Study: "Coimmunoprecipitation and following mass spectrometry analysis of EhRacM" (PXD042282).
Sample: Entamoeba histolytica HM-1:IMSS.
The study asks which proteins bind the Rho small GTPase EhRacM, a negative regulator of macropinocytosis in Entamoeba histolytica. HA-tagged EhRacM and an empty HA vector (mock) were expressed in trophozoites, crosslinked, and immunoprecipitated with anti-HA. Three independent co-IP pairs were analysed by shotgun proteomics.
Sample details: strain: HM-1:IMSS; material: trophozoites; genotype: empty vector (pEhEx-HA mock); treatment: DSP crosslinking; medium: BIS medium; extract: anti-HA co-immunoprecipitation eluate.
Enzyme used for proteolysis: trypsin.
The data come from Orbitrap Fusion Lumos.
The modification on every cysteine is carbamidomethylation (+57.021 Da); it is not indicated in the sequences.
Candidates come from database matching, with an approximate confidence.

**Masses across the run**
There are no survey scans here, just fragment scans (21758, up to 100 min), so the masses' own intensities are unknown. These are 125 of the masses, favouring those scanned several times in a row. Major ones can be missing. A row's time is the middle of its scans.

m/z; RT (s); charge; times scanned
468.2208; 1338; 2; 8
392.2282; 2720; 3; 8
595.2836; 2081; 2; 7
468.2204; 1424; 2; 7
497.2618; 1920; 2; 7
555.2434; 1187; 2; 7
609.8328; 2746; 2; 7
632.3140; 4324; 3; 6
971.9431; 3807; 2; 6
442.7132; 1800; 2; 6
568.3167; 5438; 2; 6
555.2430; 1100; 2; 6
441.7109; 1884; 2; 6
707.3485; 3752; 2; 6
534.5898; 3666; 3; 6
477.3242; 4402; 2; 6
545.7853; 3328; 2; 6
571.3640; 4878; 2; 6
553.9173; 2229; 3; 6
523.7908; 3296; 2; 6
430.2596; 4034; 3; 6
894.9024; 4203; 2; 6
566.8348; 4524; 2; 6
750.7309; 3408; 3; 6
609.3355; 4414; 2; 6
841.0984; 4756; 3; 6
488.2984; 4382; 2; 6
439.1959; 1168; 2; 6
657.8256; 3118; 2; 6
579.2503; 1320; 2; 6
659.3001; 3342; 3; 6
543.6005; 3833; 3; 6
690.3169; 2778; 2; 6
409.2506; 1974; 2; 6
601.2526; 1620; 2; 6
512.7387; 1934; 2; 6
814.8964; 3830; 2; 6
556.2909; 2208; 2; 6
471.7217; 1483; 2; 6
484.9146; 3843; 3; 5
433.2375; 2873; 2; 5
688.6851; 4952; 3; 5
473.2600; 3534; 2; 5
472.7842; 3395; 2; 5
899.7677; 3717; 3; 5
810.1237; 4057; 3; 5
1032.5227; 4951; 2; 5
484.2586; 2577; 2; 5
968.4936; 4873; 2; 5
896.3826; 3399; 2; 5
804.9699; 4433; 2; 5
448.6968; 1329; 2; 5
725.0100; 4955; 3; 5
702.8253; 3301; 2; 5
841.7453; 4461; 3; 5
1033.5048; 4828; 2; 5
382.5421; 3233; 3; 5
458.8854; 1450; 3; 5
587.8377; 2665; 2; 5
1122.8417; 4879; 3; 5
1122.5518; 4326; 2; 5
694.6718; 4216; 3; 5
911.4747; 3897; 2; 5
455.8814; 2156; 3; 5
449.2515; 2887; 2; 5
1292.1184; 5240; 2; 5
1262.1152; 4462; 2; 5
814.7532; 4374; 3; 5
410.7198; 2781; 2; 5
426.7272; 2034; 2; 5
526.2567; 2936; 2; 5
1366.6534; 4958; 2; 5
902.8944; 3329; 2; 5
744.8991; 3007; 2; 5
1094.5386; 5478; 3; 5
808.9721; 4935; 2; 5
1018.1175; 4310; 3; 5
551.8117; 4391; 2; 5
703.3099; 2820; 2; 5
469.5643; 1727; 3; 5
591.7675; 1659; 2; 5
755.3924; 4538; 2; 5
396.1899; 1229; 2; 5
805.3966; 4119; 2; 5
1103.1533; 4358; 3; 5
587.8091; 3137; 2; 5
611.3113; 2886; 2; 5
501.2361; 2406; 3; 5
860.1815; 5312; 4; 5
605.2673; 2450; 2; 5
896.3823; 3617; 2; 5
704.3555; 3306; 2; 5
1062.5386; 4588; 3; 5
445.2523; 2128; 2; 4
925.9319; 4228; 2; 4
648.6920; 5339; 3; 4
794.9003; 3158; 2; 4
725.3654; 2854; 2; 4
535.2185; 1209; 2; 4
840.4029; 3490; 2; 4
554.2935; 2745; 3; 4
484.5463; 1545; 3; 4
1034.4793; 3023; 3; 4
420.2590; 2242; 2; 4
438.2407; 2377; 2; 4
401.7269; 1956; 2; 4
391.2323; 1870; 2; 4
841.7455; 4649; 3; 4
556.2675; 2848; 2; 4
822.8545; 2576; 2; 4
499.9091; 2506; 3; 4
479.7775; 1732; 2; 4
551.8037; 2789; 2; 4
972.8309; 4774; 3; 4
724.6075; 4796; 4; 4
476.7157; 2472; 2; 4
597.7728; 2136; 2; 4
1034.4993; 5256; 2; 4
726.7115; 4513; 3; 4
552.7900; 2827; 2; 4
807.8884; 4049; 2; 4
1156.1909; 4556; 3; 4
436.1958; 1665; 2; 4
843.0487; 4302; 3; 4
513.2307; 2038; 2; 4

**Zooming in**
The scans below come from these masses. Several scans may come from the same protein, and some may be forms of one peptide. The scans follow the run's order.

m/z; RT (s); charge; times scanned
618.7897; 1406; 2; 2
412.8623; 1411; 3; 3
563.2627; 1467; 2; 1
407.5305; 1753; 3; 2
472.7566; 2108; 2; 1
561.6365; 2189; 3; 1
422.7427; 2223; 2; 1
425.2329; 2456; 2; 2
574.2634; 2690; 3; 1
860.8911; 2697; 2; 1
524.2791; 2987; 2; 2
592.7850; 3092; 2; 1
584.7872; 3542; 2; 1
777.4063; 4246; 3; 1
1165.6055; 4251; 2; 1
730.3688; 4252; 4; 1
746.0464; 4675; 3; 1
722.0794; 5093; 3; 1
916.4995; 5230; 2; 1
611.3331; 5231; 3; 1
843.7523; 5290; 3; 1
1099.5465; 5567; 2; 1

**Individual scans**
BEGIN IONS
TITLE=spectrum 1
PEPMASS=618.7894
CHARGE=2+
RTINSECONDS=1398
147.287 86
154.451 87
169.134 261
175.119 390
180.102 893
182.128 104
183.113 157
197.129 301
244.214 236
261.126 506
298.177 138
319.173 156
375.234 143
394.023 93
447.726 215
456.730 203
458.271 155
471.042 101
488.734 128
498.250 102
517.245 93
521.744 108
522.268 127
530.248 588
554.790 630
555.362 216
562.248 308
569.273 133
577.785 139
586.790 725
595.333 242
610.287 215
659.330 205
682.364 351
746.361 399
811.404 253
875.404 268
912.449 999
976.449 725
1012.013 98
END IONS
Matched peaks: 912.45: y(8)-CH4SO, 586.79: precursor-CH4SO(2+), 976.45: y(8), 530.25: y(9)-CH4SO(2+), 261.13: b(2), 746.36: y(6), 175.12: y(1), 682.36: y(6)-CH4SO, 562.25: y(9)(2+), 197.13: b(2)-CH4SO, 875.40: y(7), 811.40: y(7)-CH4SO, 595.33: y(5)-CH4SO, 659.33: y(5), 456.73: y(8)-CH4SO(2+), 458.27: y(4)-CH4SO, 375.23: y(3), 298.18: b(3)-CH4SO, 488.73: y(8)(2+), 522.27: y(4)
Ranked matches:
* LM(+15.99)TESHM(+15.99)SLR: 99%
Source protein: Galactokinase, putative (EHI_094100, C4LYJ7)

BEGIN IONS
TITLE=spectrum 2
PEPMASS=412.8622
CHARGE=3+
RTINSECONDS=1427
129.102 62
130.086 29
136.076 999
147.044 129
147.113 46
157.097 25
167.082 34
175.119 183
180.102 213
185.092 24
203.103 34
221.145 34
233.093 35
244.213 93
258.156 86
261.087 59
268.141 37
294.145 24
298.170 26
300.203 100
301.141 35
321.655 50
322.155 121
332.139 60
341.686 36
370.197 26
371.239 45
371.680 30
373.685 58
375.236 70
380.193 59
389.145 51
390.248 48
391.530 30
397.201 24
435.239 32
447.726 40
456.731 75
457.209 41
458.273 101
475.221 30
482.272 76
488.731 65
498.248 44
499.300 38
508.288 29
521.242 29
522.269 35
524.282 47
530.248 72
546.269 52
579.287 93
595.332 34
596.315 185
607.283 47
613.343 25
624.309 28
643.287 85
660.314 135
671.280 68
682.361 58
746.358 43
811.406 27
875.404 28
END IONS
The same neutral mass as scan 1, at another charge and at about the same time. Recurring here: scan 1's y(1), y(3), y(4), y(6), y(7) and y(8)(2+).
Matched peaks: 175.12: y(1), 458.27: y(4)-CH4SO, 456.73: y(8)-CH4SO(2+), 375.24: y(3), 488.73: y(8)(2+), 373.69: y(6)(2+), 682.36: y(6)-CH4SO, 321.66: y(5)-NH3(2+), 746.36: y(6), 341.69: y(6)-CH4SO(2+), 522.27: y(4), 595.33: y(5)-CH4SO, 391.53: precursor-CH4SO(3+), 875.40: y(7), 811.41: y(7)-CH4SO
Ranked matches:
* LM(+15.99)TESHM(+15.99)SLR: 90%
Source protein: Galactokinase, putative (EHI_094100, C4LYJ7)

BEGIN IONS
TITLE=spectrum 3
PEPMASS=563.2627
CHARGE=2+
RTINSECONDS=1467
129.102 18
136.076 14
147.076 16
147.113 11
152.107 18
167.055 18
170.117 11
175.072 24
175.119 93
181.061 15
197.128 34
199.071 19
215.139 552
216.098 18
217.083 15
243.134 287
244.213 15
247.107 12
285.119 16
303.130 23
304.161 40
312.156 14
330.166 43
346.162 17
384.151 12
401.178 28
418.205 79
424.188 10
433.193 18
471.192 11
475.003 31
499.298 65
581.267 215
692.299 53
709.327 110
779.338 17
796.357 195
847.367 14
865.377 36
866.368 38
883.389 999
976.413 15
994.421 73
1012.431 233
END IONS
Matched peaks: 883.39: y(7), 215.14: a(2), 243.13: b(2), 1012.43: y(8), 581.27: y(4), 796.36: y(6), 709.33: y(5), 175.12: y(1), 418.21: y(3), 994.42: y(8)-H2O, 692.30: y(5)-NH3, 330.17: b(3), 304.16: y(2), 866.37: y(7)-NH3, 865.38: y(7)-H2O, 401.18: y(3)-NH3, 175.07: int SS, 303.13: int SSQ, 199.07: int ES-H2O, 433.19: y(7)-H2O(2+), 216.10: int SQ, 779.34: y(6)-NH3, 346.16: y(5)-H2O(2+), 285.12: int SSQ-H2O, 147.08: int SS-CO, 217.08: int ES, 136.08: imm. Y, 312.16: b(3)-H2O
Ranked matches:
* LESSQYNER: 99%
Source protein: Galactokinase, putative (EHI_094100, C4LYJ7)

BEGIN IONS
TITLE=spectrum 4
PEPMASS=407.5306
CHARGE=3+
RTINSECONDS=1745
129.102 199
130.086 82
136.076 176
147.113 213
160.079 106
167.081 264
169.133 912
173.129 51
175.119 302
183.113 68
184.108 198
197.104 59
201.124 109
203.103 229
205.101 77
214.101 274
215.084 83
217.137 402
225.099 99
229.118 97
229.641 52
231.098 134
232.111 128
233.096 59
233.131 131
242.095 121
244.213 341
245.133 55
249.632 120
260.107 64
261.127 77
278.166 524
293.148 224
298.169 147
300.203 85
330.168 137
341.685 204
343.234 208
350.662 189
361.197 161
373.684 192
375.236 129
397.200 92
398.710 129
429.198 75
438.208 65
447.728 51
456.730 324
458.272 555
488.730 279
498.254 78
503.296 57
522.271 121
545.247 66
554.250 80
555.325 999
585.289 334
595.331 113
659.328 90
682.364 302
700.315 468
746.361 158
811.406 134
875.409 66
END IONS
Compared with scan 1, this peptide measures about 15.99 Da lighter. Shared peaks include scan 1's y(1), y(3), y(4), y(5), y(6), y(7) and y(8)(2+). Shifted by that mass, divided by the ion's charge: that scan's b(2) to 245.13, y(9)(2+) to 554.25.
Matched peaks: 458.27: y(4)-CH4SO, 217.14: a(2), 456.73: y(8)-CH4SO(2+), 175.12: y(1), 682.36: y(6)-CH4SO, 488.73: y(8)(2+), 341.69: y(6)-CH4SO(2+), 373.68: y(6)(2+), 746.36: y(6), 298.17: y(5)-CH4SO(2+), 330.17: y(5)(2+), 811.41: y(7)-CH4SO, 375.24: y(3), 522.27: y(4), 595.33: y(5)-CH4SO, 659.33: y(5), 554.25: y(9)(2+), 429.20: y(7)-H2O(2+), 545.25: y(9)-H2O(2+), 875.41: y(7), 438.21: y(7)(2+), 245.13: b(2)
Ranked matches:
* LMTESHM(+15.99)SLR: 99%
Source protein: Galactokinase, putative (EHI_094100, C4LYJ7)

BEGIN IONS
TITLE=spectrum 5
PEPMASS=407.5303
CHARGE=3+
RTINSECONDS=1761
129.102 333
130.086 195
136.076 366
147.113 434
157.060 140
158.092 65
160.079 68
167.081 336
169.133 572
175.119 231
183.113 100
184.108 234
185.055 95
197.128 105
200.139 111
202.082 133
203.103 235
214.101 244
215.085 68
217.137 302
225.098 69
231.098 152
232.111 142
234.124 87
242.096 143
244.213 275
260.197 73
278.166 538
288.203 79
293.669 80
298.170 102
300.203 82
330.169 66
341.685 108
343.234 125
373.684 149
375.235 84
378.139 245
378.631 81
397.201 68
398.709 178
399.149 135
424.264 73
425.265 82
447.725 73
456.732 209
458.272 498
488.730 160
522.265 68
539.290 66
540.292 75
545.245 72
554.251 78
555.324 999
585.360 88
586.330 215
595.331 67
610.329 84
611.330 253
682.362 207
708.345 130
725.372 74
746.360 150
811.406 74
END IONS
The same precursor as scan 4 and at about the same time. Recurring here: scan 4's y(1), y(3), y(4), y(5)(2+), y(6), y(6)(2+), y(8)(2+) and y(9)(2+).
Matched peaks: 458.27: y(4)-CH4SO, 217.14: a(2), 175.12: y(1), 456.73: y(8)-CH4SO(2+), 682.36: y(6)-CH4SO, 488.73: y(8)(2+), 746.36: y(6), 373.68: y(6)(2+), 341.69: y(6)-CH4SO(2+), 298.17: y(5)-CH4SO(2+), 375.24: y(3), 288.20: y(2), 554.25: y(9)(2+), 811.41: y(7)-CH4SO, 545.25: y(9)-H2O(2+), 522.27: y(4), 595.33: y(5)-CH4SO, 330.17: y(5)(2+), 158.09: y(1)-NH3
Ranked matches:
* LMTESHM(+15.99)SLR: 90%
Source protein: Galactokinase, putative (EHI_094100, C4LYJ7)

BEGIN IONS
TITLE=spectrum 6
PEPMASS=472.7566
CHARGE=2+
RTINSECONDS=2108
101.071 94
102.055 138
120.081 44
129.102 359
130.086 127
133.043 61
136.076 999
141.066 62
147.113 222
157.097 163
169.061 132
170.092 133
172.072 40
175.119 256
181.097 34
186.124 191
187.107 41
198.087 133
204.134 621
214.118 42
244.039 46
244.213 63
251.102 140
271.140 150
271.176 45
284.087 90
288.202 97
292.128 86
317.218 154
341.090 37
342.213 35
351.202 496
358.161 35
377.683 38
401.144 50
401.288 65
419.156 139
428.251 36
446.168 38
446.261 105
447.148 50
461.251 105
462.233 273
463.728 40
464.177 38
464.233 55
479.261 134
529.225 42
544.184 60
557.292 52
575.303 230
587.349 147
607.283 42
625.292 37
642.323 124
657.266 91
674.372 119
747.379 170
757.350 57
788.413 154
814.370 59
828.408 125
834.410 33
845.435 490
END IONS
Matched peaks: 204.13: y(2), 845.44: y(8), 129.10: a(2), 575.30: y(5), 147.11: y(1), 186.12: y(2)-H2O, 157.10: b(2), 317.22: y(3), 788.41: y(7), 271.14: b(3), 102.06: imm. E, 130.09: y(1)-NH3, 828.41: y(8)-NH3, 674.37: y(6), 446.26: y(4), 557.29: y(5)-H2O, 187.11: y(2)-NH3, 428.25: y(4)-H2O, 358.16: int VEE
Ranked matches:
* VGNVEELGK: 99%
Source protein: Galactokinase, putative (EHI_094100, C4LYJ7)
Looks chimeric with: EGDYQFGK (2+, m/z 472.21): 351.20: y(3), 479.26: y(4), 642.32: y(5), 757.35: y(6), 814.37: y(7)

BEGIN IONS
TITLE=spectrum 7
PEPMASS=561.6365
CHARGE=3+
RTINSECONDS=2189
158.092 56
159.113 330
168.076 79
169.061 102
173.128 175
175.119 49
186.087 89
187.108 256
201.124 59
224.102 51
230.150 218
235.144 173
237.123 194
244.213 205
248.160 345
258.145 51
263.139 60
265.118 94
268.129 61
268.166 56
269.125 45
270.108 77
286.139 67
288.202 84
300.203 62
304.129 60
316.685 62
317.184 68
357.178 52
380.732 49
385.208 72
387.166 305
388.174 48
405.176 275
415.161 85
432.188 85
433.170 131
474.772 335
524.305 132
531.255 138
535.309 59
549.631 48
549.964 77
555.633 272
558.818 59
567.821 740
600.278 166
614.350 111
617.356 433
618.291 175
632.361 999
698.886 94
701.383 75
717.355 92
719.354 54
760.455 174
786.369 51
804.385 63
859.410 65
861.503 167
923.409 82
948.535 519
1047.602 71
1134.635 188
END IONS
Matched peaks: 632.36: y(6), 567.82: y(11)(2+), 948.54: y(9), 617.36: y(12)(2+), 248.16: y(2), 474.77: y(9)(2+), 159.11: int VS-CO, 555.63: precursor-H2O(3+), 187.11: int VS, 230.15: y(2)-H2O, 237.12: int TY-CO, 1134.64: y(11), 173.13: int TV-CO, 618.29: b(6)-H2O, 760.46: y(7), 235.14: int YV-CO, 861.50: y(8), 531.26: b(5)-H2O, 524.31: y(10)(2+), 433.17: b(4)-NH3, 614.35: y(6)-H2O, 169.06: b(2)-NH3, 265.12: int TY, 698.89: y(13)(2+), 717.36: b(7)-H2O, 186.09: b(2), 432.19: b(4)-H2O, 168.08: b(2)-H2O, 270.11: b(3)-NH3, 385.21: int PSTV, 1047.60: y(10), 317.18: int STK, 286.14: int PST, 804.39: b(8)-H2O, 316.69: y(6)(2+), 268.13: int PST-H2O, 263.14: int YV, 535.31: y(5), 201.12: int TV, 558.82: y(11)-H2O(2+), 158.09: a(2), 380.73: y(7)(2+), 269.13: b(3)-H2O
Ranked matches:
* QGTYVSVSTKPSTVTK: 99%
Source protein: Galactokinase, putative (EHI_094100, C4LYJ7)

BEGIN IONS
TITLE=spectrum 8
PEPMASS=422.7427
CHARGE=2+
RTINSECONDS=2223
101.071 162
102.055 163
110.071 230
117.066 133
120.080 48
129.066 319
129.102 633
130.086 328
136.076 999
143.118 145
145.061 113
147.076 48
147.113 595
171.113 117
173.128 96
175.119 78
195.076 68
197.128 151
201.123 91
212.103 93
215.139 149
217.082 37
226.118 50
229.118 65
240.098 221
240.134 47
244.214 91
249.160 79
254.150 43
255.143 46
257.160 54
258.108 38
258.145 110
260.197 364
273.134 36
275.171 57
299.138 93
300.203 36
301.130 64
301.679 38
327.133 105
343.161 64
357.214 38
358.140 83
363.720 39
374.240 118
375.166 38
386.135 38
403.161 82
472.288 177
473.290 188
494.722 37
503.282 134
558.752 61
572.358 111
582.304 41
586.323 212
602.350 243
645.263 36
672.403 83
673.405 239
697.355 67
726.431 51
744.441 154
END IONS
Matched peaks: 129.10: y(1)-H2O, 147.11: y(1), 260.20: y(2), 130.09: y(1)-NH3, 602.35: y(5), 102.06: a(1), 215.14: a(2), 503.28: y(4), 374.24: y(3), 343.16: int VEN, 357.21: y(3)-NH3, 301.68: y(5)(2+)
Ranked matches:
* EIVENLK: 80%
Source protein: Polyadenylate-binding protein, putative (EHI_033250, C4M6Y2), if the peptide is right

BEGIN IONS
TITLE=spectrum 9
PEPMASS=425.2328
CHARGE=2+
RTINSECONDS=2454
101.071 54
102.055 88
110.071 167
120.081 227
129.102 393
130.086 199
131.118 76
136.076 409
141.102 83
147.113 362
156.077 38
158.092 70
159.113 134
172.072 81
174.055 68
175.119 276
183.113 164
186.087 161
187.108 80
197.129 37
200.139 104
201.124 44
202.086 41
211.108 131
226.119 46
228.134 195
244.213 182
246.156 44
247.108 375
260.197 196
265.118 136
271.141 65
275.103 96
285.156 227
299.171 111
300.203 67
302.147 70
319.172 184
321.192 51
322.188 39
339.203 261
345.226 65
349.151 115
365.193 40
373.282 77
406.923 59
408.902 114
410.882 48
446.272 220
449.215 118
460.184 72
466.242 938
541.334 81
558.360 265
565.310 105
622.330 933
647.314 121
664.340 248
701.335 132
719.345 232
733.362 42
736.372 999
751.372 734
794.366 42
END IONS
Matched peaks: 736.37: y(7), 466.24: y(4), 622.33: y(6), 175.12: y(1), 719.35: y(7)-NH3, 285.16: b(3), 120.08: imm. F, 228.13: b(2), 319.17: y(3), 211.11: b(2)-NH3, 449.22: y(4)-NH3, 565.31: y(5), 200.14: a(2), 172.07: int NG, 302.15: y(3)-NH3, 158.09: y(1)-NH3, 271.14: int NGV
Ranked matches:
* INGVFGSR: 99%
Source protein: Galactokinase, putative (EHI_094100, C4LYJ7)

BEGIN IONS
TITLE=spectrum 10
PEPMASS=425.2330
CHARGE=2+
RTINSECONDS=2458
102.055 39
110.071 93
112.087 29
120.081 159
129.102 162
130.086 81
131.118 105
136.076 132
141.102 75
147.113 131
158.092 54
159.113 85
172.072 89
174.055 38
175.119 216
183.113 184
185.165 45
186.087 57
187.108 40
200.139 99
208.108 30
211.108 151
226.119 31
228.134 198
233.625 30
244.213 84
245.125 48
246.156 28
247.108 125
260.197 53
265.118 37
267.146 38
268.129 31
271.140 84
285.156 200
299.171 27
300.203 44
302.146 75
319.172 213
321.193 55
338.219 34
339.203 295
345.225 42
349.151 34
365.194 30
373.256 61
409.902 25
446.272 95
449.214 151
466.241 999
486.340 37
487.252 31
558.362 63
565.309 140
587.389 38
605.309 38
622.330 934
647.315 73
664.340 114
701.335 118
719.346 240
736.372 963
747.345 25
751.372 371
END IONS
Same precursor as scan 9 and at about the same time. The peaks in common include that scan's b(2), b(3), y(1), y(3), y(4), y(5), y(6) and y(7).
Matched peaks: 466.24: y(4), 736.37: y(7), 622.33: y(6), 719.35: y(7)-NH3, 175.12: y(1), 319.17: y(3), 285.16: b(3), 228.13: b(2), 120.08: imm. F, 211.11: b(2)-NH3, 449.21: y(4)-NH3, 565.31: y(5), 200.14: a(2), 172.07: int NG, 271.14: int NGV, 302.15: y(3)-NH3, 158.09: y(1)-NH3, 245.13: y(2)-NH3, 605.31: y(6)-NH3, 267.15: b(3)-H2O, 268.13: b(3)-NH3, 233.63: y(4)(2+), 112.09: imm. R-NH3
Ranked matches:
* INGVFGSR: 99%
Source protein: Galactokinase, putative (EHI_094100, C4LYJ7)

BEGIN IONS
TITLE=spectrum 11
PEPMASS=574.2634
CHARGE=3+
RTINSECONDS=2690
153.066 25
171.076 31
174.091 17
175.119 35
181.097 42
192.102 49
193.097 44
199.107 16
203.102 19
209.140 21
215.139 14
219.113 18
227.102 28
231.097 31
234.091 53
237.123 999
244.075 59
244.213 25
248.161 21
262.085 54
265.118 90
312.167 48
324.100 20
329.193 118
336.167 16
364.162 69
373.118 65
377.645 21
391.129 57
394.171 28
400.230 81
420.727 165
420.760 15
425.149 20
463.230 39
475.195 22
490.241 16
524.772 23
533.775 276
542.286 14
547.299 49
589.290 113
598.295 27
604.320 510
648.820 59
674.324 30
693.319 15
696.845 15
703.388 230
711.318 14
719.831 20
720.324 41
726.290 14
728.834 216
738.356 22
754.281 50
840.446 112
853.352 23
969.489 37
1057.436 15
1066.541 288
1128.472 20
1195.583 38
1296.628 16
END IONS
Matched peaks: 237.12: a(2), 604.32: y(6), 1066.54: y(10), 533.78: y(10)(2+), 703.39: y(7), 728.83: y(13)(2+), 420.73: y(8)(2+), 329.19: y(3), 589.29: y(11)-H2O(2+), 840.45: y(8), 265.12: b(2), 400.23: y(4), 364.16: int PEH, 373.12: int CTE-H2O, 244.08: int CT-H2O, 648.82: y(12)(2+), 391.13: int CTE, 262.09: int CT, 234.09: int CT-CO, 547.30: y(5), 312.17: y(3)-NH3, 720.32: y(13)-NH3(2+), 463.23: int PEHV, 1195.58: y(11), 969.49: y(9), 175.12: y(1), 231.10: int TE, 227.10: int EP, 598.30: y(11)(2+), 524.77: y(10)-H2O(2+), 324.10: int YC, 425.15: b(3), 719.83: y(13)-H2O(2+), 203.10: int TE-CO, 219.11: int FA, 1296.63: y(12), 199.11: int EP-CO
Ranked matches:
* TYCTEPEHVGFAPGR: 99%
Source protein: Galactokinase, putative (EHI_094100, C4LYJ7)

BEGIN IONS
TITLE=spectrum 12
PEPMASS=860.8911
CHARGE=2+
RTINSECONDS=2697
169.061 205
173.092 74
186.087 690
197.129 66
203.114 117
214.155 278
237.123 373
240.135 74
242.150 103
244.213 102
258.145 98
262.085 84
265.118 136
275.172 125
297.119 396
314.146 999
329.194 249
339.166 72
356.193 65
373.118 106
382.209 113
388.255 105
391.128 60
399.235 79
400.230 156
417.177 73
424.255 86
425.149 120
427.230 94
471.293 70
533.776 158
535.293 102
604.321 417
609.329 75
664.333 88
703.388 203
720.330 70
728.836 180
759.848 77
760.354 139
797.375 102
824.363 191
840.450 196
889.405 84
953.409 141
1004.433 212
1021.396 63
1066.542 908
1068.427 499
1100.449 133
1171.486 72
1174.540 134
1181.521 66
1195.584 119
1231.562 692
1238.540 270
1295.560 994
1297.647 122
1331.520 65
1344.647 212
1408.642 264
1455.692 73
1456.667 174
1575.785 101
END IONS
Same neutral mass as scan 11, in a different charge state and at about the same time. Shared peaks include scan 11's y(4), y(6), y(7), y(8), y(10), y(10)(2+), y(11) and y(13)(2+).
Matched peaks: 1066.54: y(10), 604.32: y(6), 237.12: a(2), 329.19: y(3), 703.39: y(7), 840.45: y(8), 728.84: y(13)(2+), 1456.67: y(13), 533.78: y(10)(2+), 400.23: y(4), 265.12: b(2), 425.15: b(3), 1195.58: y(11), 373.12: int CTE-H2O, 391.13: int CTE
Ranked matches:
* TYCTEPEHVGFAPGR: 99%
Source protein: Galactokinase, putative (EHI_094100, C4LYJ7)

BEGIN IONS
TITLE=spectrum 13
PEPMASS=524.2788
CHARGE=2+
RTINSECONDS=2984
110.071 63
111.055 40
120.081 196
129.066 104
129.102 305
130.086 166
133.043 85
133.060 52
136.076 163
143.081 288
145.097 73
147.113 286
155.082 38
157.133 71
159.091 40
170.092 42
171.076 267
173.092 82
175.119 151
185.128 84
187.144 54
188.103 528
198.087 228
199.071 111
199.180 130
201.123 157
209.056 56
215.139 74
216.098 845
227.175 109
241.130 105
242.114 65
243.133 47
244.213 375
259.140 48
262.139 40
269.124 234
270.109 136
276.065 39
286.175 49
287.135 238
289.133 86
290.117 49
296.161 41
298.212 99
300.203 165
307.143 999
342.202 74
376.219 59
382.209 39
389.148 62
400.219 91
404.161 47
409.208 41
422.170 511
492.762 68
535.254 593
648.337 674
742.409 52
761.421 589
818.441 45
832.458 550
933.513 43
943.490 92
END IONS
Matched peaks: 307.14: y(2), 216.10: b(2), 648.34: y(5), 535.25: y(4), 761.42: y(6), 832.46: y(7), 188.10: a(2), 422.17: y(3), 129.10: y(1)-H2O, 147.11: y(1), 287.14: b(3), 269.12: b(3)-H2O, 198.09: b(2)-H2O, 130.09: y(1)-NH3, 270.11: b(3)-NH3, 199.18: int LL-CO, 199.07: b(2)-NH3, 227.18: int LL, 298.21: int ALL, 400.22: b(4), 289.13: y(2)-H2O, 133.04: imm. C(cam), 185.13: int AL, 173.09: int TA, 342.20: int LLD, 145.10: int TA-CO, 157.13: int AL-CO, 389.15: int LDC, 290.12: y(2)-NH3, 286.18: int TAL, 259.14: a(3), 404.16: y(3)-H2O, 933.51: y(8), 276.07: int DC, 382.21: b(4)-H2O, 155.08: int TA-H2O
Ranked matches:
* NTALLLDCK: 99%
Source protein: Galactokinase, putative (EHI_094100, C4LYJ7)

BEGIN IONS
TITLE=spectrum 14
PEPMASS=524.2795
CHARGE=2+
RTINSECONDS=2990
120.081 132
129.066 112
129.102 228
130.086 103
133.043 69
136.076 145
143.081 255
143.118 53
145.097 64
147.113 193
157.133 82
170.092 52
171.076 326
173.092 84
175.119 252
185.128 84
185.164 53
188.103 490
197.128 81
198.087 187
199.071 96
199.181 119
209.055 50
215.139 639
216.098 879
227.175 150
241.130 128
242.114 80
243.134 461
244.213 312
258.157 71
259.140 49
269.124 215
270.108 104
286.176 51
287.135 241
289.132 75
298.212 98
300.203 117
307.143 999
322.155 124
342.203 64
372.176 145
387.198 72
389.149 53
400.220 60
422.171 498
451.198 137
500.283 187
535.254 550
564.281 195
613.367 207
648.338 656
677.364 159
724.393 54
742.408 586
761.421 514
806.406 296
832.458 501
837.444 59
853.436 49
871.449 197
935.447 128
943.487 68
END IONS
The same precursor as scan 13 and at about the same time. The peaks in common include that scan's b(4), y(1), y(2), y(3), y(4), y(5), y(6) and y(7).
Matched peaks: 307.14: y(2), 216.10: b(2), 648.34: y(5), 535.25: y(4), 761.42: y(6), 832.46: y(7), 422.17: y(3), 188.10: a(2), 287.14: b(3), 129.10: y(1)-H2O, 269.12: b(3)-H2O, 147.11: y(1), 198.09: b(2)-H2O, 227.18: int LL, 199.18: int LL-CO, 270.11: b(3)-NH3, 130.09: y(1)-NH3, 298.21: int ALL, 199.07: b(2)-NH3, 185.13: int AL, 173.09: int TA, 157.13: int AL-CO, 289.13: y(2)-H2O, 133.04: imm. C(cam), 145.10: int TA-CO, 342.20: int LLD, 400.22: b(4), 724.39: b(7)-NH3, 389.15: int LDC, 286.18: int TAL, 259.14: a(3)
Ranked matches:
* NTALLLDCK: 99%
Source protein: Galactokinase, putative (EHI_094100, C4LYJ7)

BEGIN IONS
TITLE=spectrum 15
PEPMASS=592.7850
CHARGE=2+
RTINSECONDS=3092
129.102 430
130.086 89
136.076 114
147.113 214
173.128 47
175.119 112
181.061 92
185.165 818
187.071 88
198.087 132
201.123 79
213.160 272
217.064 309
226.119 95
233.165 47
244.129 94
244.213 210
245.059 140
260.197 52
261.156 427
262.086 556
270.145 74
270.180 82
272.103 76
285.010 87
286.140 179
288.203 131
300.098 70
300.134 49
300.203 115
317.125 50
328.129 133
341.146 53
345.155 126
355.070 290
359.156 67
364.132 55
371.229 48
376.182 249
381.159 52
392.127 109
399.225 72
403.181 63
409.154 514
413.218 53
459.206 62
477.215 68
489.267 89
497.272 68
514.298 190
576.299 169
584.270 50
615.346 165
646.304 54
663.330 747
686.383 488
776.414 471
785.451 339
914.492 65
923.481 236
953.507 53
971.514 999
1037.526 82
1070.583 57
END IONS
Matched peaks: 663.33: y(6), 262.09: b(2), 409.15: b(3), 776.41: y(7), 129.10: y(1)-H2O, 261.16: y(2), 376.18: y(3), 923.48: y(8), 147.11: y(1), 576.30: y(5), 245.06: b(2)-NH3, 198.09: b(2)-CH4SO, 345.16: b(3)-CH4SO, 392.13: b(3)-NH3, 244.13: y(2)-NH3, 130.09: y(1)-NH3, 489.27: y(4), 1037.53: y(9), 359.16: y(3)-NH3, 403.18: int SSID, 646.30: y(6)-NH3, 381.16: a(3), 584.27: precursor-NH3(2+)
Ranked matches:
* M(+15.99)NFISSIDNK: 99%
Source protein: Galactokinase, putative (EHI_094100, C4LYJ7)
Looks chimeric with: LVGEVATPEIR (2+, m/z 592.34): 175.12: y(1), 213.16: b(2), 270.18: b(3), 288.20: y(2), 399.23: b(4), 514.30: y(4), 615.35: y(5), 686.38: y(6), 785.45: y(7), 914.49: y(8), 971.51: y(9), 1070.58: y(10)

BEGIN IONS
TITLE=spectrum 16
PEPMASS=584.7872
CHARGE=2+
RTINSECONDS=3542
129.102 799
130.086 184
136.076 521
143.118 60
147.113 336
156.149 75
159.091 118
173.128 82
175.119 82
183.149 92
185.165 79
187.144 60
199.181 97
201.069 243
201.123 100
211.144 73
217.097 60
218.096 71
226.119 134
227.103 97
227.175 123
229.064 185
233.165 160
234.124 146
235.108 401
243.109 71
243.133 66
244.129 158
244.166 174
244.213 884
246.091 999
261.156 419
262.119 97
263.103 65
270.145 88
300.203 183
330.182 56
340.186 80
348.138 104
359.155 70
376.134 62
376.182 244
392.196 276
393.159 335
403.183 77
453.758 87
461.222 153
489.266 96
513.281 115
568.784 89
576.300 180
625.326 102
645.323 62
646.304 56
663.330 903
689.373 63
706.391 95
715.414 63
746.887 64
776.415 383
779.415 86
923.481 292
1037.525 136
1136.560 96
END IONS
Against scan 15, this peptide measures about 16.00 Da lighter. The peaks in common include scan 15's y(2), y(3), y(4), y(5), y(6), y(7), y(8) and y(9). Shifted by that mass: scan 15's b(2) to 246.09, b(3) to 393.16.
Matched peaks: 246.09: b(2), 663.33: y(6), 129.10: y(1)-H2O, 261.16: y(2), 776.42: y(7), 147.11: y(1), 393.16: b(3), 923.48: y(8), 376.18: y(3), 229.06: b(2)-NH3, 130.09: y(1)-NH3, 576.30: y(5), 244.13: y(2)-NH3, 234.12: int NF-CO, 1037.53: y(9), 201.12: int IS, 262.12: int NF, 489.27: y(4), 173.13: int IS-CO, 403.18: int SSID, 218.10: a(2), 359.16: y(3)-NH3, 376.13: b(3)-NH3, 645.32: y(6)-H2O, 646.30: y(6)-NH3
Ranked matches:
* MNFISSIDNK: 99%
Source protein: Galactokinase, putative (EHI_094100, C4LYJ7)

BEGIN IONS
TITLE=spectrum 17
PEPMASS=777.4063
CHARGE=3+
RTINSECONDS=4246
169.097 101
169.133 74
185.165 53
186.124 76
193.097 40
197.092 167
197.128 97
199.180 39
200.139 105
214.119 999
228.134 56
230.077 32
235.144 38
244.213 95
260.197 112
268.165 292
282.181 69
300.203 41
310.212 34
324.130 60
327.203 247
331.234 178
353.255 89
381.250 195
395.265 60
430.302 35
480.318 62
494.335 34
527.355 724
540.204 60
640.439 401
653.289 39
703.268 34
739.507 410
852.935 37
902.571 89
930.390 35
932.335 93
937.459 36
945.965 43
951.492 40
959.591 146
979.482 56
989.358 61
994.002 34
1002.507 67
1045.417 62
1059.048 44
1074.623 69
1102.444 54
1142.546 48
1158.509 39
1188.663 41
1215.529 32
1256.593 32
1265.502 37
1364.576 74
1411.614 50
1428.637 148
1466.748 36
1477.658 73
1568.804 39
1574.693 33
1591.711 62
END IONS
Matched peaks: 214.12: b(2), 527.36: y(5), 739.51: y(7), 640.44: y(6), 268.17: int PVA, 327.20: b(3), 381.25: int LPVA, 331.23: y(3), 197.09: b(2)-NH3, 1428.64: b(13), 959.59: y(9), 260.20: y(2), 200.14: int NI-CO, 197.13: int PV, 902.57: y(8), 186.12: a(2), 169.13: int PV-CO, 1074.62: y(10), 1002.51: y(18)(2+), 1591.71: b(14), 324.13: int GEH, 979.48: b(9), 228.13: int NI, 1411.61: b(13)-NH3, 1142.55: b(10), 1059.05: y(19)(2+), 945.97: y(17)(2+), 1188.66: y(11), 951.49: a(9), 852.94: y(15)(2+), 1466.75: y(13), 937.46: y(17)-NH3(2+), 430.30: y(4), 994.00: y(18)-NH3(2+), 310.21: int VLP, 230.08: int ND, 1256.59: b(11)
Ranked matches:
* VNIIGEHTDYNDGYVLPVAIK: 99%
Source protein: Galactokinase, putative (EHI_094100, C4LYJ7)

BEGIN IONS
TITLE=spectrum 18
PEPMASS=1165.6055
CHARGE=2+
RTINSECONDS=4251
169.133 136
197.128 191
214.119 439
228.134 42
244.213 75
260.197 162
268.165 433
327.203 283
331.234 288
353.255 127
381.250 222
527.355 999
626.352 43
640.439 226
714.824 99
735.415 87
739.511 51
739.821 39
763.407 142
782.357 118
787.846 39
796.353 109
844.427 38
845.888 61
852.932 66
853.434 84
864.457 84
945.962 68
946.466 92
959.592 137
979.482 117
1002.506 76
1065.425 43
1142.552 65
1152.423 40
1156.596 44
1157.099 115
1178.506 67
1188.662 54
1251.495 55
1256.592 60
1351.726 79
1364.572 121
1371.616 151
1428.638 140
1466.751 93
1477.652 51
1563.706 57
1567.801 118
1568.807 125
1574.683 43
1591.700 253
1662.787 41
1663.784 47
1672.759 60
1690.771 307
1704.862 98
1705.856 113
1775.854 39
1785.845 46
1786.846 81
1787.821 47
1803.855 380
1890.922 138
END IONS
Same neutral mass as scan 17, at another charge and at about the same time. Shared peaks include that scan's y(6), y(7), y(9), y(11), y(13), y(15)(2+), y(17)(2+) and y(18)(2+).
Matched peaks: 527.36: y(5), 214.12: b(2), 268.17: int PVA, 1803.86: b(16), 1690.77: b(15), 331.23: y(3), 327.20: b(3), 1591.70: b(14), 640.44: y(6), 381.25: int LPVA, 197.13: int PV, 260.20: y(2), 1371.62: b(12), 763.41: b(7), 1428.64: b(13), 1890.92: y(17), 959.59: y(9), 169.13: int PV-CO, 1568.81: y(14) M+1, 1567.80: y(14), 979.48: b(9), 1157.10: precursor-NH3(2+), 1705.86: y(15) M+1, 796.35: b(14)(2+), 714.82: b(13)(2+), 1704.86: y(15), 1466.75: y(13), 946.47: y(17)(2+) M+1, 735.42: a(7), 853.43: y(15)(2+) M+1, 864.46: b(8), 1786.85: b(16)-H2O M+1, 1351.73: y(12), 1002.51: y(18)(2+), 945.96: y(17)(2+), 852.93: y(15)(2+), 1142.55: b(10), 845.89: b(15)(2+), 1256.59: b(11), 1672.76: b(15)-H2O, 1563.71: a(14), 1188.66: y(11), 739.51: y(7), 1785.85: b(16)-H2O, 1156.60: precursor-H2O(2+), 1574.68: b(14)-NH3, 626.35: b(6), 228.13: int NI, 787.85: b(14)-NH3(2+), 1775.85: a(16), 844.43: y(15)-NH3(2+)
Ranked matches:
* VNIIGEHTDYNDGYVLPVAIK: 99%
Source protein: Galactokinase, putative (EHI_094100, C4LYJ7)

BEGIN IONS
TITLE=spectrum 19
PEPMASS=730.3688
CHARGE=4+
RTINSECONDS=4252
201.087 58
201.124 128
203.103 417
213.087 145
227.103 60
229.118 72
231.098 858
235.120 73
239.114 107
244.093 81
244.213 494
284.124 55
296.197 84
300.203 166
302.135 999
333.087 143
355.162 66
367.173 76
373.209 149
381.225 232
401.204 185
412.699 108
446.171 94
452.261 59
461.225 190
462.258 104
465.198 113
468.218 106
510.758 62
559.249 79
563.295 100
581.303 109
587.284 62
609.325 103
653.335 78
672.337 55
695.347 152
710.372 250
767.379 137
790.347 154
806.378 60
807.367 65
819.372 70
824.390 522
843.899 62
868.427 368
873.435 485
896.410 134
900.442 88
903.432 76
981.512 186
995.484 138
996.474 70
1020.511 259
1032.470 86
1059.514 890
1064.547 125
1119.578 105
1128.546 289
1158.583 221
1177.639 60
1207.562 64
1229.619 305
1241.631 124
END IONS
Matched peaks: 824.39: b(7), 868.43: y(8), 1128.55: y(10), 1020.51: b(9), 381.23: y(3), 461.23: b(8)(2+), 981.51: y(9), 695.35: b(6), 333.09: int GDC, 767.38: y(7), 1064.55: y(10)-CH4SO, 1241.63: y(11), 581.30: b(5), 412.70: b(7)(2+), 239.11: b(2), 468.22: b(4), 1119.58: b(10), 563.30: b(5)-H2O, 446.17: int LGDC, 900.44: y(16)(2+), 296.20: int PVV, 653.34: y(6), 367.17: b(3), 903.43: b(8)-H2O, 807.37: b(7)-NH3, 843.90: y(15)(2+), 510.76: b(9)(2+), 806.38: b(7)-H2O, 1177.64: y(11)-CH4SO, 452.26: y(4)
Ranked matches:
* THQTINEPVVLGDCLIM(+15.99)ITNSNAPHK: 99%
Source protein: Galactokinase, putative (EHI_094100, C4LYJ7)

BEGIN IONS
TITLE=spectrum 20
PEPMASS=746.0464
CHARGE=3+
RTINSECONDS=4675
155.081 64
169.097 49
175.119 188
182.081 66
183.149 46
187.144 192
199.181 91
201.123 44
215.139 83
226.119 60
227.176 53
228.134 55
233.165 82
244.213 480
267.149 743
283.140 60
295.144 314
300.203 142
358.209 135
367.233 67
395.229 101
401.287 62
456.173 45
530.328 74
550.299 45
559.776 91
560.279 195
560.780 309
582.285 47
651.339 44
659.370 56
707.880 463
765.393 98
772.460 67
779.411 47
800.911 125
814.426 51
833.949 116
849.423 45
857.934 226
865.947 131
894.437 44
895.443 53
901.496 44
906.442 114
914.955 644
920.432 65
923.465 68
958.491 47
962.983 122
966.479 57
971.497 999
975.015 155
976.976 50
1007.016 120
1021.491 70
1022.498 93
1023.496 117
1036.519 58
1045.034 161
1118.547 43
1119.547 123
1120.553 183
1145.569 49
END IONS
Matched peaks: 971.50: y(16)(2+), 267.15: a(2), 914.96: y(15)(2+), 707.88: y(11)(2+), 295.14: b(2), 857.93: y(14)(2+), 175.12: y(1), 1045.03: y(17)(2+), 800.91: y(13)(2+), 962.98: y(16)-NH3(2+), 906.44: y(15)-NH3(2+), 765.39: y(12)(2+), 1022.50: b(17)-H2O(2+), 199.18: int II-CO, 530.33: y(4), 772.46: y(6), 401.29: y(3), 1036.52: y(17)-NH3(2+), 659.37: y(5), 228.13: int LN, 227.18: int II, 1145.57: y(9), 849.42: y(14)-NH3(2+), 901.50: y(7), 651.34: y(10)(2+)
Ranked matches:
* FFLNNADLRDEEIEEIIR: 99%
Source protein: Uncharacterized protein (EHI_197080, C4LVC5)

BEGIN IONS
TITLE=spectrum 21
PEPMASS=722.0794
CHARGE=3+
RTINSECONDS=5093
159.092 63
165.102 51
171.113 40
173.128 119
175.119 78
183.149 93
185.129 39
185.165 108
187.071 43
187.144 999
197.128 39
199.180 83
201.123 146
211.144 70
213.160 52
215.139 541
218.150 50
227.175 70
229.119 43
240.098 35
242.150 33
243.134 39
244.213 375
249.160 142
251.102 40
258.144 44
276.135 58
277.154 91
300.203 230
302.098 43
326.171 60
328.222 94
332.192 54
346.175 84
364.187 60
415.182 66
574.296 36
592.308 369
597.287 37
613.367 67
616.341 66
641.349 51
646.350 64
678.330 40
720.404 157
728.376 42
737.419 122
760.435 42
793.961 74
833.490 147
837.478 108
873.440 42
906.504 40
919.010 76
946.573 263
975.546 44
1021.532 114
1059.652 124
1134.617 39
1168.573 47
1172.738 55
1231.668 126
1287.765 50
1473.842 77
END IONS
Matched peaks: 187.14: a(2), 215.14: b(2), 592.31: y(5), 946.57: y(8), 720.40: y(6), 833.49: y(7), 201.12: y(2)-NH3, 249.16: int IY-CO, 1059.65: y(9), 737.42: y(13)(2+), 837.48: y(15)(2+), 328.22: b(3), 277.15: int IY, 346.18: int IYS-H2O, 199.18: int II-CO, 1473.84: y(13), 919.01: y(16)(2+), 793.96: y(14)(2+), 227.18: int II, 415.18: int LGED, 364.19: int IYS, 1172.74: y(10), 332.19: y(3), 218.15: y(2), 1287.77: y(11), 258.14: int SLG, 975.55: y(17)(2+), 229.12: int DL, 302.10: int GED, 187.07: int GE, 171.11: int LG, 251.10: int YS, 197.13: b(2)-H2O
Ranked matches:
* TIIYSLGEDLILLKPYNAK: 99%
Source protein: Uncharacterized protein (EHI_197080, C4LVC5)
Looks chimeric with: VIPLDFLTIEQR (2+, m/z 722.41): 175.12: y(1), 213.16: b(2), 646.35: y(5), 906.50: y(7), 1021.53: y(8), 1134.62: y(9), 1231.67: y(10)

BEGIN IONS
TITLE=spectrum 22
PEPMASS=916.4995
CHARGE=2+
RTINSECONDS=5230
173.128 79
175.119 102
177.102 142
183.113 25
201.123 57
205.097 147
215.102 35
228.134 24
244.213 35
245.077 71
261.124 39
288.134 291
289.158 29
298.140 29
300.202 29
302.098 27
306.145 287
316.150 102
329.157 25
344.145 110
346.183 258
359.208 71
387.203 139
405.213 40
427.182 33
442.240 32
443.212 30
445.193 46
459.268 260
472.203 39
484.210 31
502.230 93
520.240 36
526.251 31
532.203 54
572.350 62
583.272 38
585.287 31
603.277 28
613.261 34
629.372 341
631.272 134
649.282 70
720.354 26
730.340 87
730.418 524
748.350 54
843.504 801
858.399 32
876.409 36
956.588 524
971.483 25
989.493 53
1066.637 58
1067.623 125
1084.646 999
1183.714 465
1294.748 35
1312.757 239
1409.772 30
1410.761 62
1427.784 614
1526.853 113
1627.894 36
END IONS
Matched peaks: 1084.65: y(10), 843.50: y(8), 1427.78: y(13), 730.42: y(7), 956.59: y(9), 1183.71: y(11), 629.37: y(6), 288.13: b(3)-H2O, 306.15: b(3), 459.27: y(4), 346.18: y(3), 1312.76: y(12), 205.10: b(2), 177.10: a(2), 387.20: b(4)-H2O, 631.27: b(6)-H2O, 1067.62: y(10)-NH3, 1526.85: y(14), 344.15: int VDE, 175.12: y(1), 316.15: int TVD, 502.23: b(5)-H2O, 730.34: b(7)-H2O, 173.13: int TV-CO, 245.08: int DE, 649.28: b(6), 1410.76: y(13)-NH3, 572.35: y(5), 1066.64: y(10)-H2O, 201.12: int TV, 748.35: b(7), 989.49: b(9), 445.19: int TVDE, 405.21: b(4), 472.20: int DEVQ, 520.24: b(5), 876.41: b(8), 1627.89: y(15), 215.10: int VD, 1294.75: y(12)-H2O, 858.40: b(8)-H2O, 442.24: y(4)-NH3, 1409.77: y(13)-H2O, 443.21: int VDEV, 289.16: y(2), 298.14: int TVD-H2O, 720.35: a(7), 329.16: y(3)-NH3, 971.48: b(9)-H2O, 183.11: int TV-H2O, 228.13: int VQ
Ranked matches:
* GFTVDEVQILTGIIGNR: 99%
Source protein: Galactokinase, putative (EHI_094100, C4LYJ7)

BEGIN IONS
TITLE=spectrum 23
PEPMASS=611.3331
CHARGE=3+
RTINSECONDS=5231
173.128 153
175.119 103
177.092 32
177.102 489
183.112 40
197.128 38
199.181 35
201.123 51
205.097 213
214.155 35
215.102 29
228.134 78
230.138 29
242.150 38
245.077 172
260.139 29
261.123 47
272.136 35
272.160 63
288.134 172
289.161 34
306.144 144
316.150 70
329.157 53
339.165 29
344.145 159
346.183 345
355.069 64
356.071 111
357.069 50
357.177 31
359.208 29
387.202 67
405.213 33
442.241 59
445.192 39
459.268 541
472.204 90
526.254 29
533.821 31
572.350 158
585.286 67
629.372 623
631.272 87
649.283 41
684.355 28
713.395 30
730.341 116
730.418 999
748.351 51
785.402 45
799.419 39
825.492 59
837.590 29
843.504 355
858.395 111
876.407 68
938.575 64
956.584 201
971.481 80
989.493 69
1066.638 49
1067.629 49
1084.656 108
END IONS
The same neutral mass as scan 22, at another charge and at about the same time. The peaks in common include scan 22's y(3), y(4), y(5), y(6), y(7), y(8), y(9) and y(10).
Matched peaks: 730.42: y(7), 629.37: y(6), 459.27: y(4), 177.10: a(2), 843.50: y(8), 346.18: y(3), 205.10: b(2), 956.58: y(9), 245.08: int DE, 288.13: b(3)-H2O, 344.15: int VDE, 572.35: y(5), 173.13: int TV-CO, 306.14: b(3), 730.34: b(7)-H2O, 858.40: b(8)-H2O, 1084.66: y(10), 175.12: y(1), 472.20: int DEVQ, 631.27: b(6)-H2O, 971.48: b(9)-H2O, 228.13: int VQ, 316.15: int TVD, 989.49: b(9), 876.41: b(8), 387.20: b(4)-H2O, 938.58: y(9)-H2O, 272.16: int LTG, 442.24: y(4)-NH3, 825.49: y(8)-H2O, 329.16: y(3)-NH3, 748.35: b(7), 201.12: int TV, 1067.63: y(10)-NH3, 1066.64: y(10)-H2O, 649.28: b(6), 183.11: int TV-H2O, 445.19: int TVDE, 242.15: int QI, 272.14: y(2)-NH3, 214.16: int QI-CO, 289.16: y(2), 405.21: b(4), 533.82: y(10)-H2O(2+), 357.18: int EVQ, 713.40: y(7)-NH3, 230.14: y(4)(2+), 339.17: int EVQ-H2O, 215.10: int VD
Ranked matches:
* GFTVDEVQILTGIIGNR: 99%
Source protein: Galactokinase, putative (EHI_094100, C4LYJ7)

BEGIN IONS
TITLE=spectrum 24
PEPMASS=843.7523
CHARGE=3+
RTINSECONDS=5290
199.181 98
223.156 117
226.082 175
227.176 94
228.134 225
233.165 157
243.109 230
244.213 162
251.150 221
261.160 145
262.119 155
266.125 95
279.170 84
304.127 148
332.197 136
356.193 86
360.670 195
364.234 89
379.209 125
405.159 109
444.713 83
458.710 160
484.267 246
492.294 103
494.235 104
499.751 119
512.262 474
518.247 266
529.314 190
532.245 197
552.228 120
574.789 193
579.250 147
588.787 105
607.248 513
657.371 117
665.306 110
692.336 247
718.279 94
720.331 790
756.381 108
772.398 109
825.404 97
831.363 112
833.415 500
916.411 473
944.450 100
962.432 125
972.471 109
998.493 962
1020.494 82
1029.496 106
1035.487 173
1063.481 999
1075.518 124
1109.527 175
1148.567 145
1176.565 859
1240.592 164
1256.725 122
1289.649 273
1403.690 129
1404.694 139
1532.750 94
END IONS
Matched peaks: 1063.48: b(8), 998.49: y(9), 1176.57: b(9), 607.25: int PEDGAH, 512.26: b(4), 916.41: b(7), 1289.65: b(10), 484.27: a(4), 243.11: int NQ, 228.13: int NL, 251.15: int LH, 532.25: b(8)(2+), 529.31: y(4), 1109.53: y(10)-NH3, 1035.49: a(8), 1240.59: y(11), 458.71: b(7)(2+), 262.12: b(2), 1148.57: a(9), 261.16: y(2)-H2O, 1404.69: b(11) M+1, 1403.69: b(11), 379.21: int GAHL, 552.23: int PFCF, 499.75: y(9)(2+), 657.37: y(6), 223.16: int LH-CO, 665.31: int PFCFI, 772.40: y(7), 405.16: int PFC, 756.38: b(6), 588.79: b(9)(2+), 199.18: int IL-CO, 266.13: int GAH, 227.18: int IL, 364.23: int HLI, 356.19: int LNQ, 279.17: y(2)
Ranked matches:
* FNLHPFCFILNQPEDGAHLIF: 99%
Source protein: Galactokinase, putative (EHI_094100, C4LYJ7)

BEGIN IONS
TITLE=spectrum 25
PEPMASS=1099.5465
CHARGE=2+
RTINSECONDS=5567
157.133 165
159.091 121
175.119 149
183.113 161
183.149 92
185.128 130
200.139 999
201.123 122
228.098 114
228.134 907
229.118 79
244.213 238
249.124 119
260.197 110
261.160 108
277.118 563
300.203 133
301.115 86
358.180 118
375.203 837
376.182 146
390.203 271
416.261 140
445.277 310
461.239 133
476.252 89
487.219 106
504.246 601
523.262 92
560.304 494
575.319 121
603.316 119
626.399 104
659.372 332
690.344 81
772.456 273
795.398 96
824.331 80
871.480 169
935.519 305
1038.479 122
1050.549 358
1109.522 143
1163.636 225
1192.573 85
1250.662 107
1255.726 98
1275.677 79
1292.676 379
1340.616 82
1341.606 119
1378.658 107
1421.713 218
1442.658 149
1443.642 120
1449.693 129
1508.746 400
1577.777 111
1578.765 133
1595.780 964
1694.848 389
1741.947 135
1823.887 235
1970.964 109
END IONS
Matched peaks: 200.14: a(2), 1595.78: y(14), 228.13: b(2), 375.20: b(3), 504.25: b(4), 277.12: int FE, 560.30: y(5), 1508.75: y(13), 1694.85: y(15), 1292.68: y(11), 1050.55: y(9), 659.37: y(6), 445.28: y(4), 935.52: y(8), 772.46: y(7), 390.20: int LFE, 1823.89: y(16), 1163.64: y(10), 1421.71: y(12), 157.13: int AL-CO, 1578.77: y(14)-NH3, 185.13: int AL, 201.12: int EV-CO, 575.32: a(5), 249.12: int FE-CO, 603.32: b(5), 358.18: b(3)-NH3, 1577.78: y(14)-H2O, 260.20: y(2), 1970.96: y(17), 261.16: int LF, 487.22: b(4)-NH3, 476.25: a(4), 301.12: int DNA, 690.34: b(6), 229.12: int EV
Ranked matches:
* NLFEVSSEELDYLVDNALK: 99%
Source protein: Galactokinase, putative (EHI_094100, C4LYJ7)

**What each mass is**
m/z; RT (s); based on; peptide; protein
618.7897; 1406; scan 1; LM(+15.99)TESHM(+15.99)SLR; Galactokinase, putative (C4LYJ7)
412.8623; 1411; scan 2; LM(+15.99)TESHM(+15.99)SLR; Galactokinase, putative (C4LYJ7)
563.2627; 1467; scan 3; LESSQYNER; Galactokinase, putative (C4LYJ7)
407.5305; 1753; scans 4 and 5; LMTESHM(+15.99)SLR; Galactokinase, putative (C4LYJ7)
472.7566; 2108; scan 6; VGNVEELGK; Galactokinase, putative (C4LYJ7)
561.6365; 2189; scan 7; QGTYVSVSTKPSTVTK; Galactokinase, putative (C4LYJ7)
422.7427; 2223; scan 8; EIVENLK (uncertain); Polyadenylate-binding protein, putative (C4M6Y2), if the peptide is right
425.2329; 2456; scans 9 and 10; INGVFGSR; Galactokinase, putative (C4LYJ7)
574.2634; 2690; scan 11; TYCTEPEHVGFAPGR; Galactokinase, putative (C4LYJ7)
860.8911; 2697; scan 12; TYCTEPEHVGFAPGR; Galactokinase, putative (C4LYJ7)
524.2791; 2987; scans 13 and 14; NTALLLDCK; Galactokinase, putative (C4LYJ7)
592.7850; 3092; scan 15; M(+15.99)NFISSIDNK; Galactokinase, putative (C4LYJ7)
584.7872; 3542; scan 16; MNFISSIDNK; Galactokinase, putative (C4LYJ7)
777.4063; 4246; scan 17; VNIIGEHTDYNDGYVLPVAIK; Galactokinase, putative (C4LYJ7)
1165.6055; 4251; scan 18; VNIIGEHTDYNDGYVLPVAIK; Galactokinase, putative (C4LYJ7)
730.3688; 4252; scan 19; THQTINEPVVLGDCLIM(+15.99)ITNSNAPHK; Galactokinase, putative (C4LYJ7)
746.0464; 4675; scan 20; FFLNNADLRDEEIEEIIR; Uncharacterized protein (C4LVC5)
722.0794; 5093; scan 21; TIIYSLGEDLILLKPYNAK; Uncharacterized protein (C4LVC5)
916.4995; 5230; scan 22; GFTVDEVQILTGIIGNR; Galactokinase, putative (C4LYJ7)
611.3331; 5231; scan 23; GFTVDEVQILTGIIGNR; Galactokinase, putative (C4LYJ7)
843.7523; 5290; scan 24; FNLHPFCFILNQPEDGAHLIF; Galactokinase, putative (C4LYJ7)
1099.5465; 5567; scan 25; NLFEVSSEELDYLVDNALK; Galactokinase, putative (C4LYJ7)

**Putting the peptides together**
- Scans 1, 2, 3, 4, 5, 6, 7, 9, 10, 11, 12, 13, 14, 15, 16, 17, 18, 19, 22, 23, 24 and 25: 13 peptides of Galactokinase, putative (EHI_094100, C4LYJ7). These scans cover residues 14-75, 188-231, 255-271, 291-336 and 369-389 of its 389 residues.
- Scans 20 and 21: 2 peptides of Uncharacterized protein (EHI_197080, C4LVC5). These scans cover residues 24-41 and 256-274 of its 1344 residues.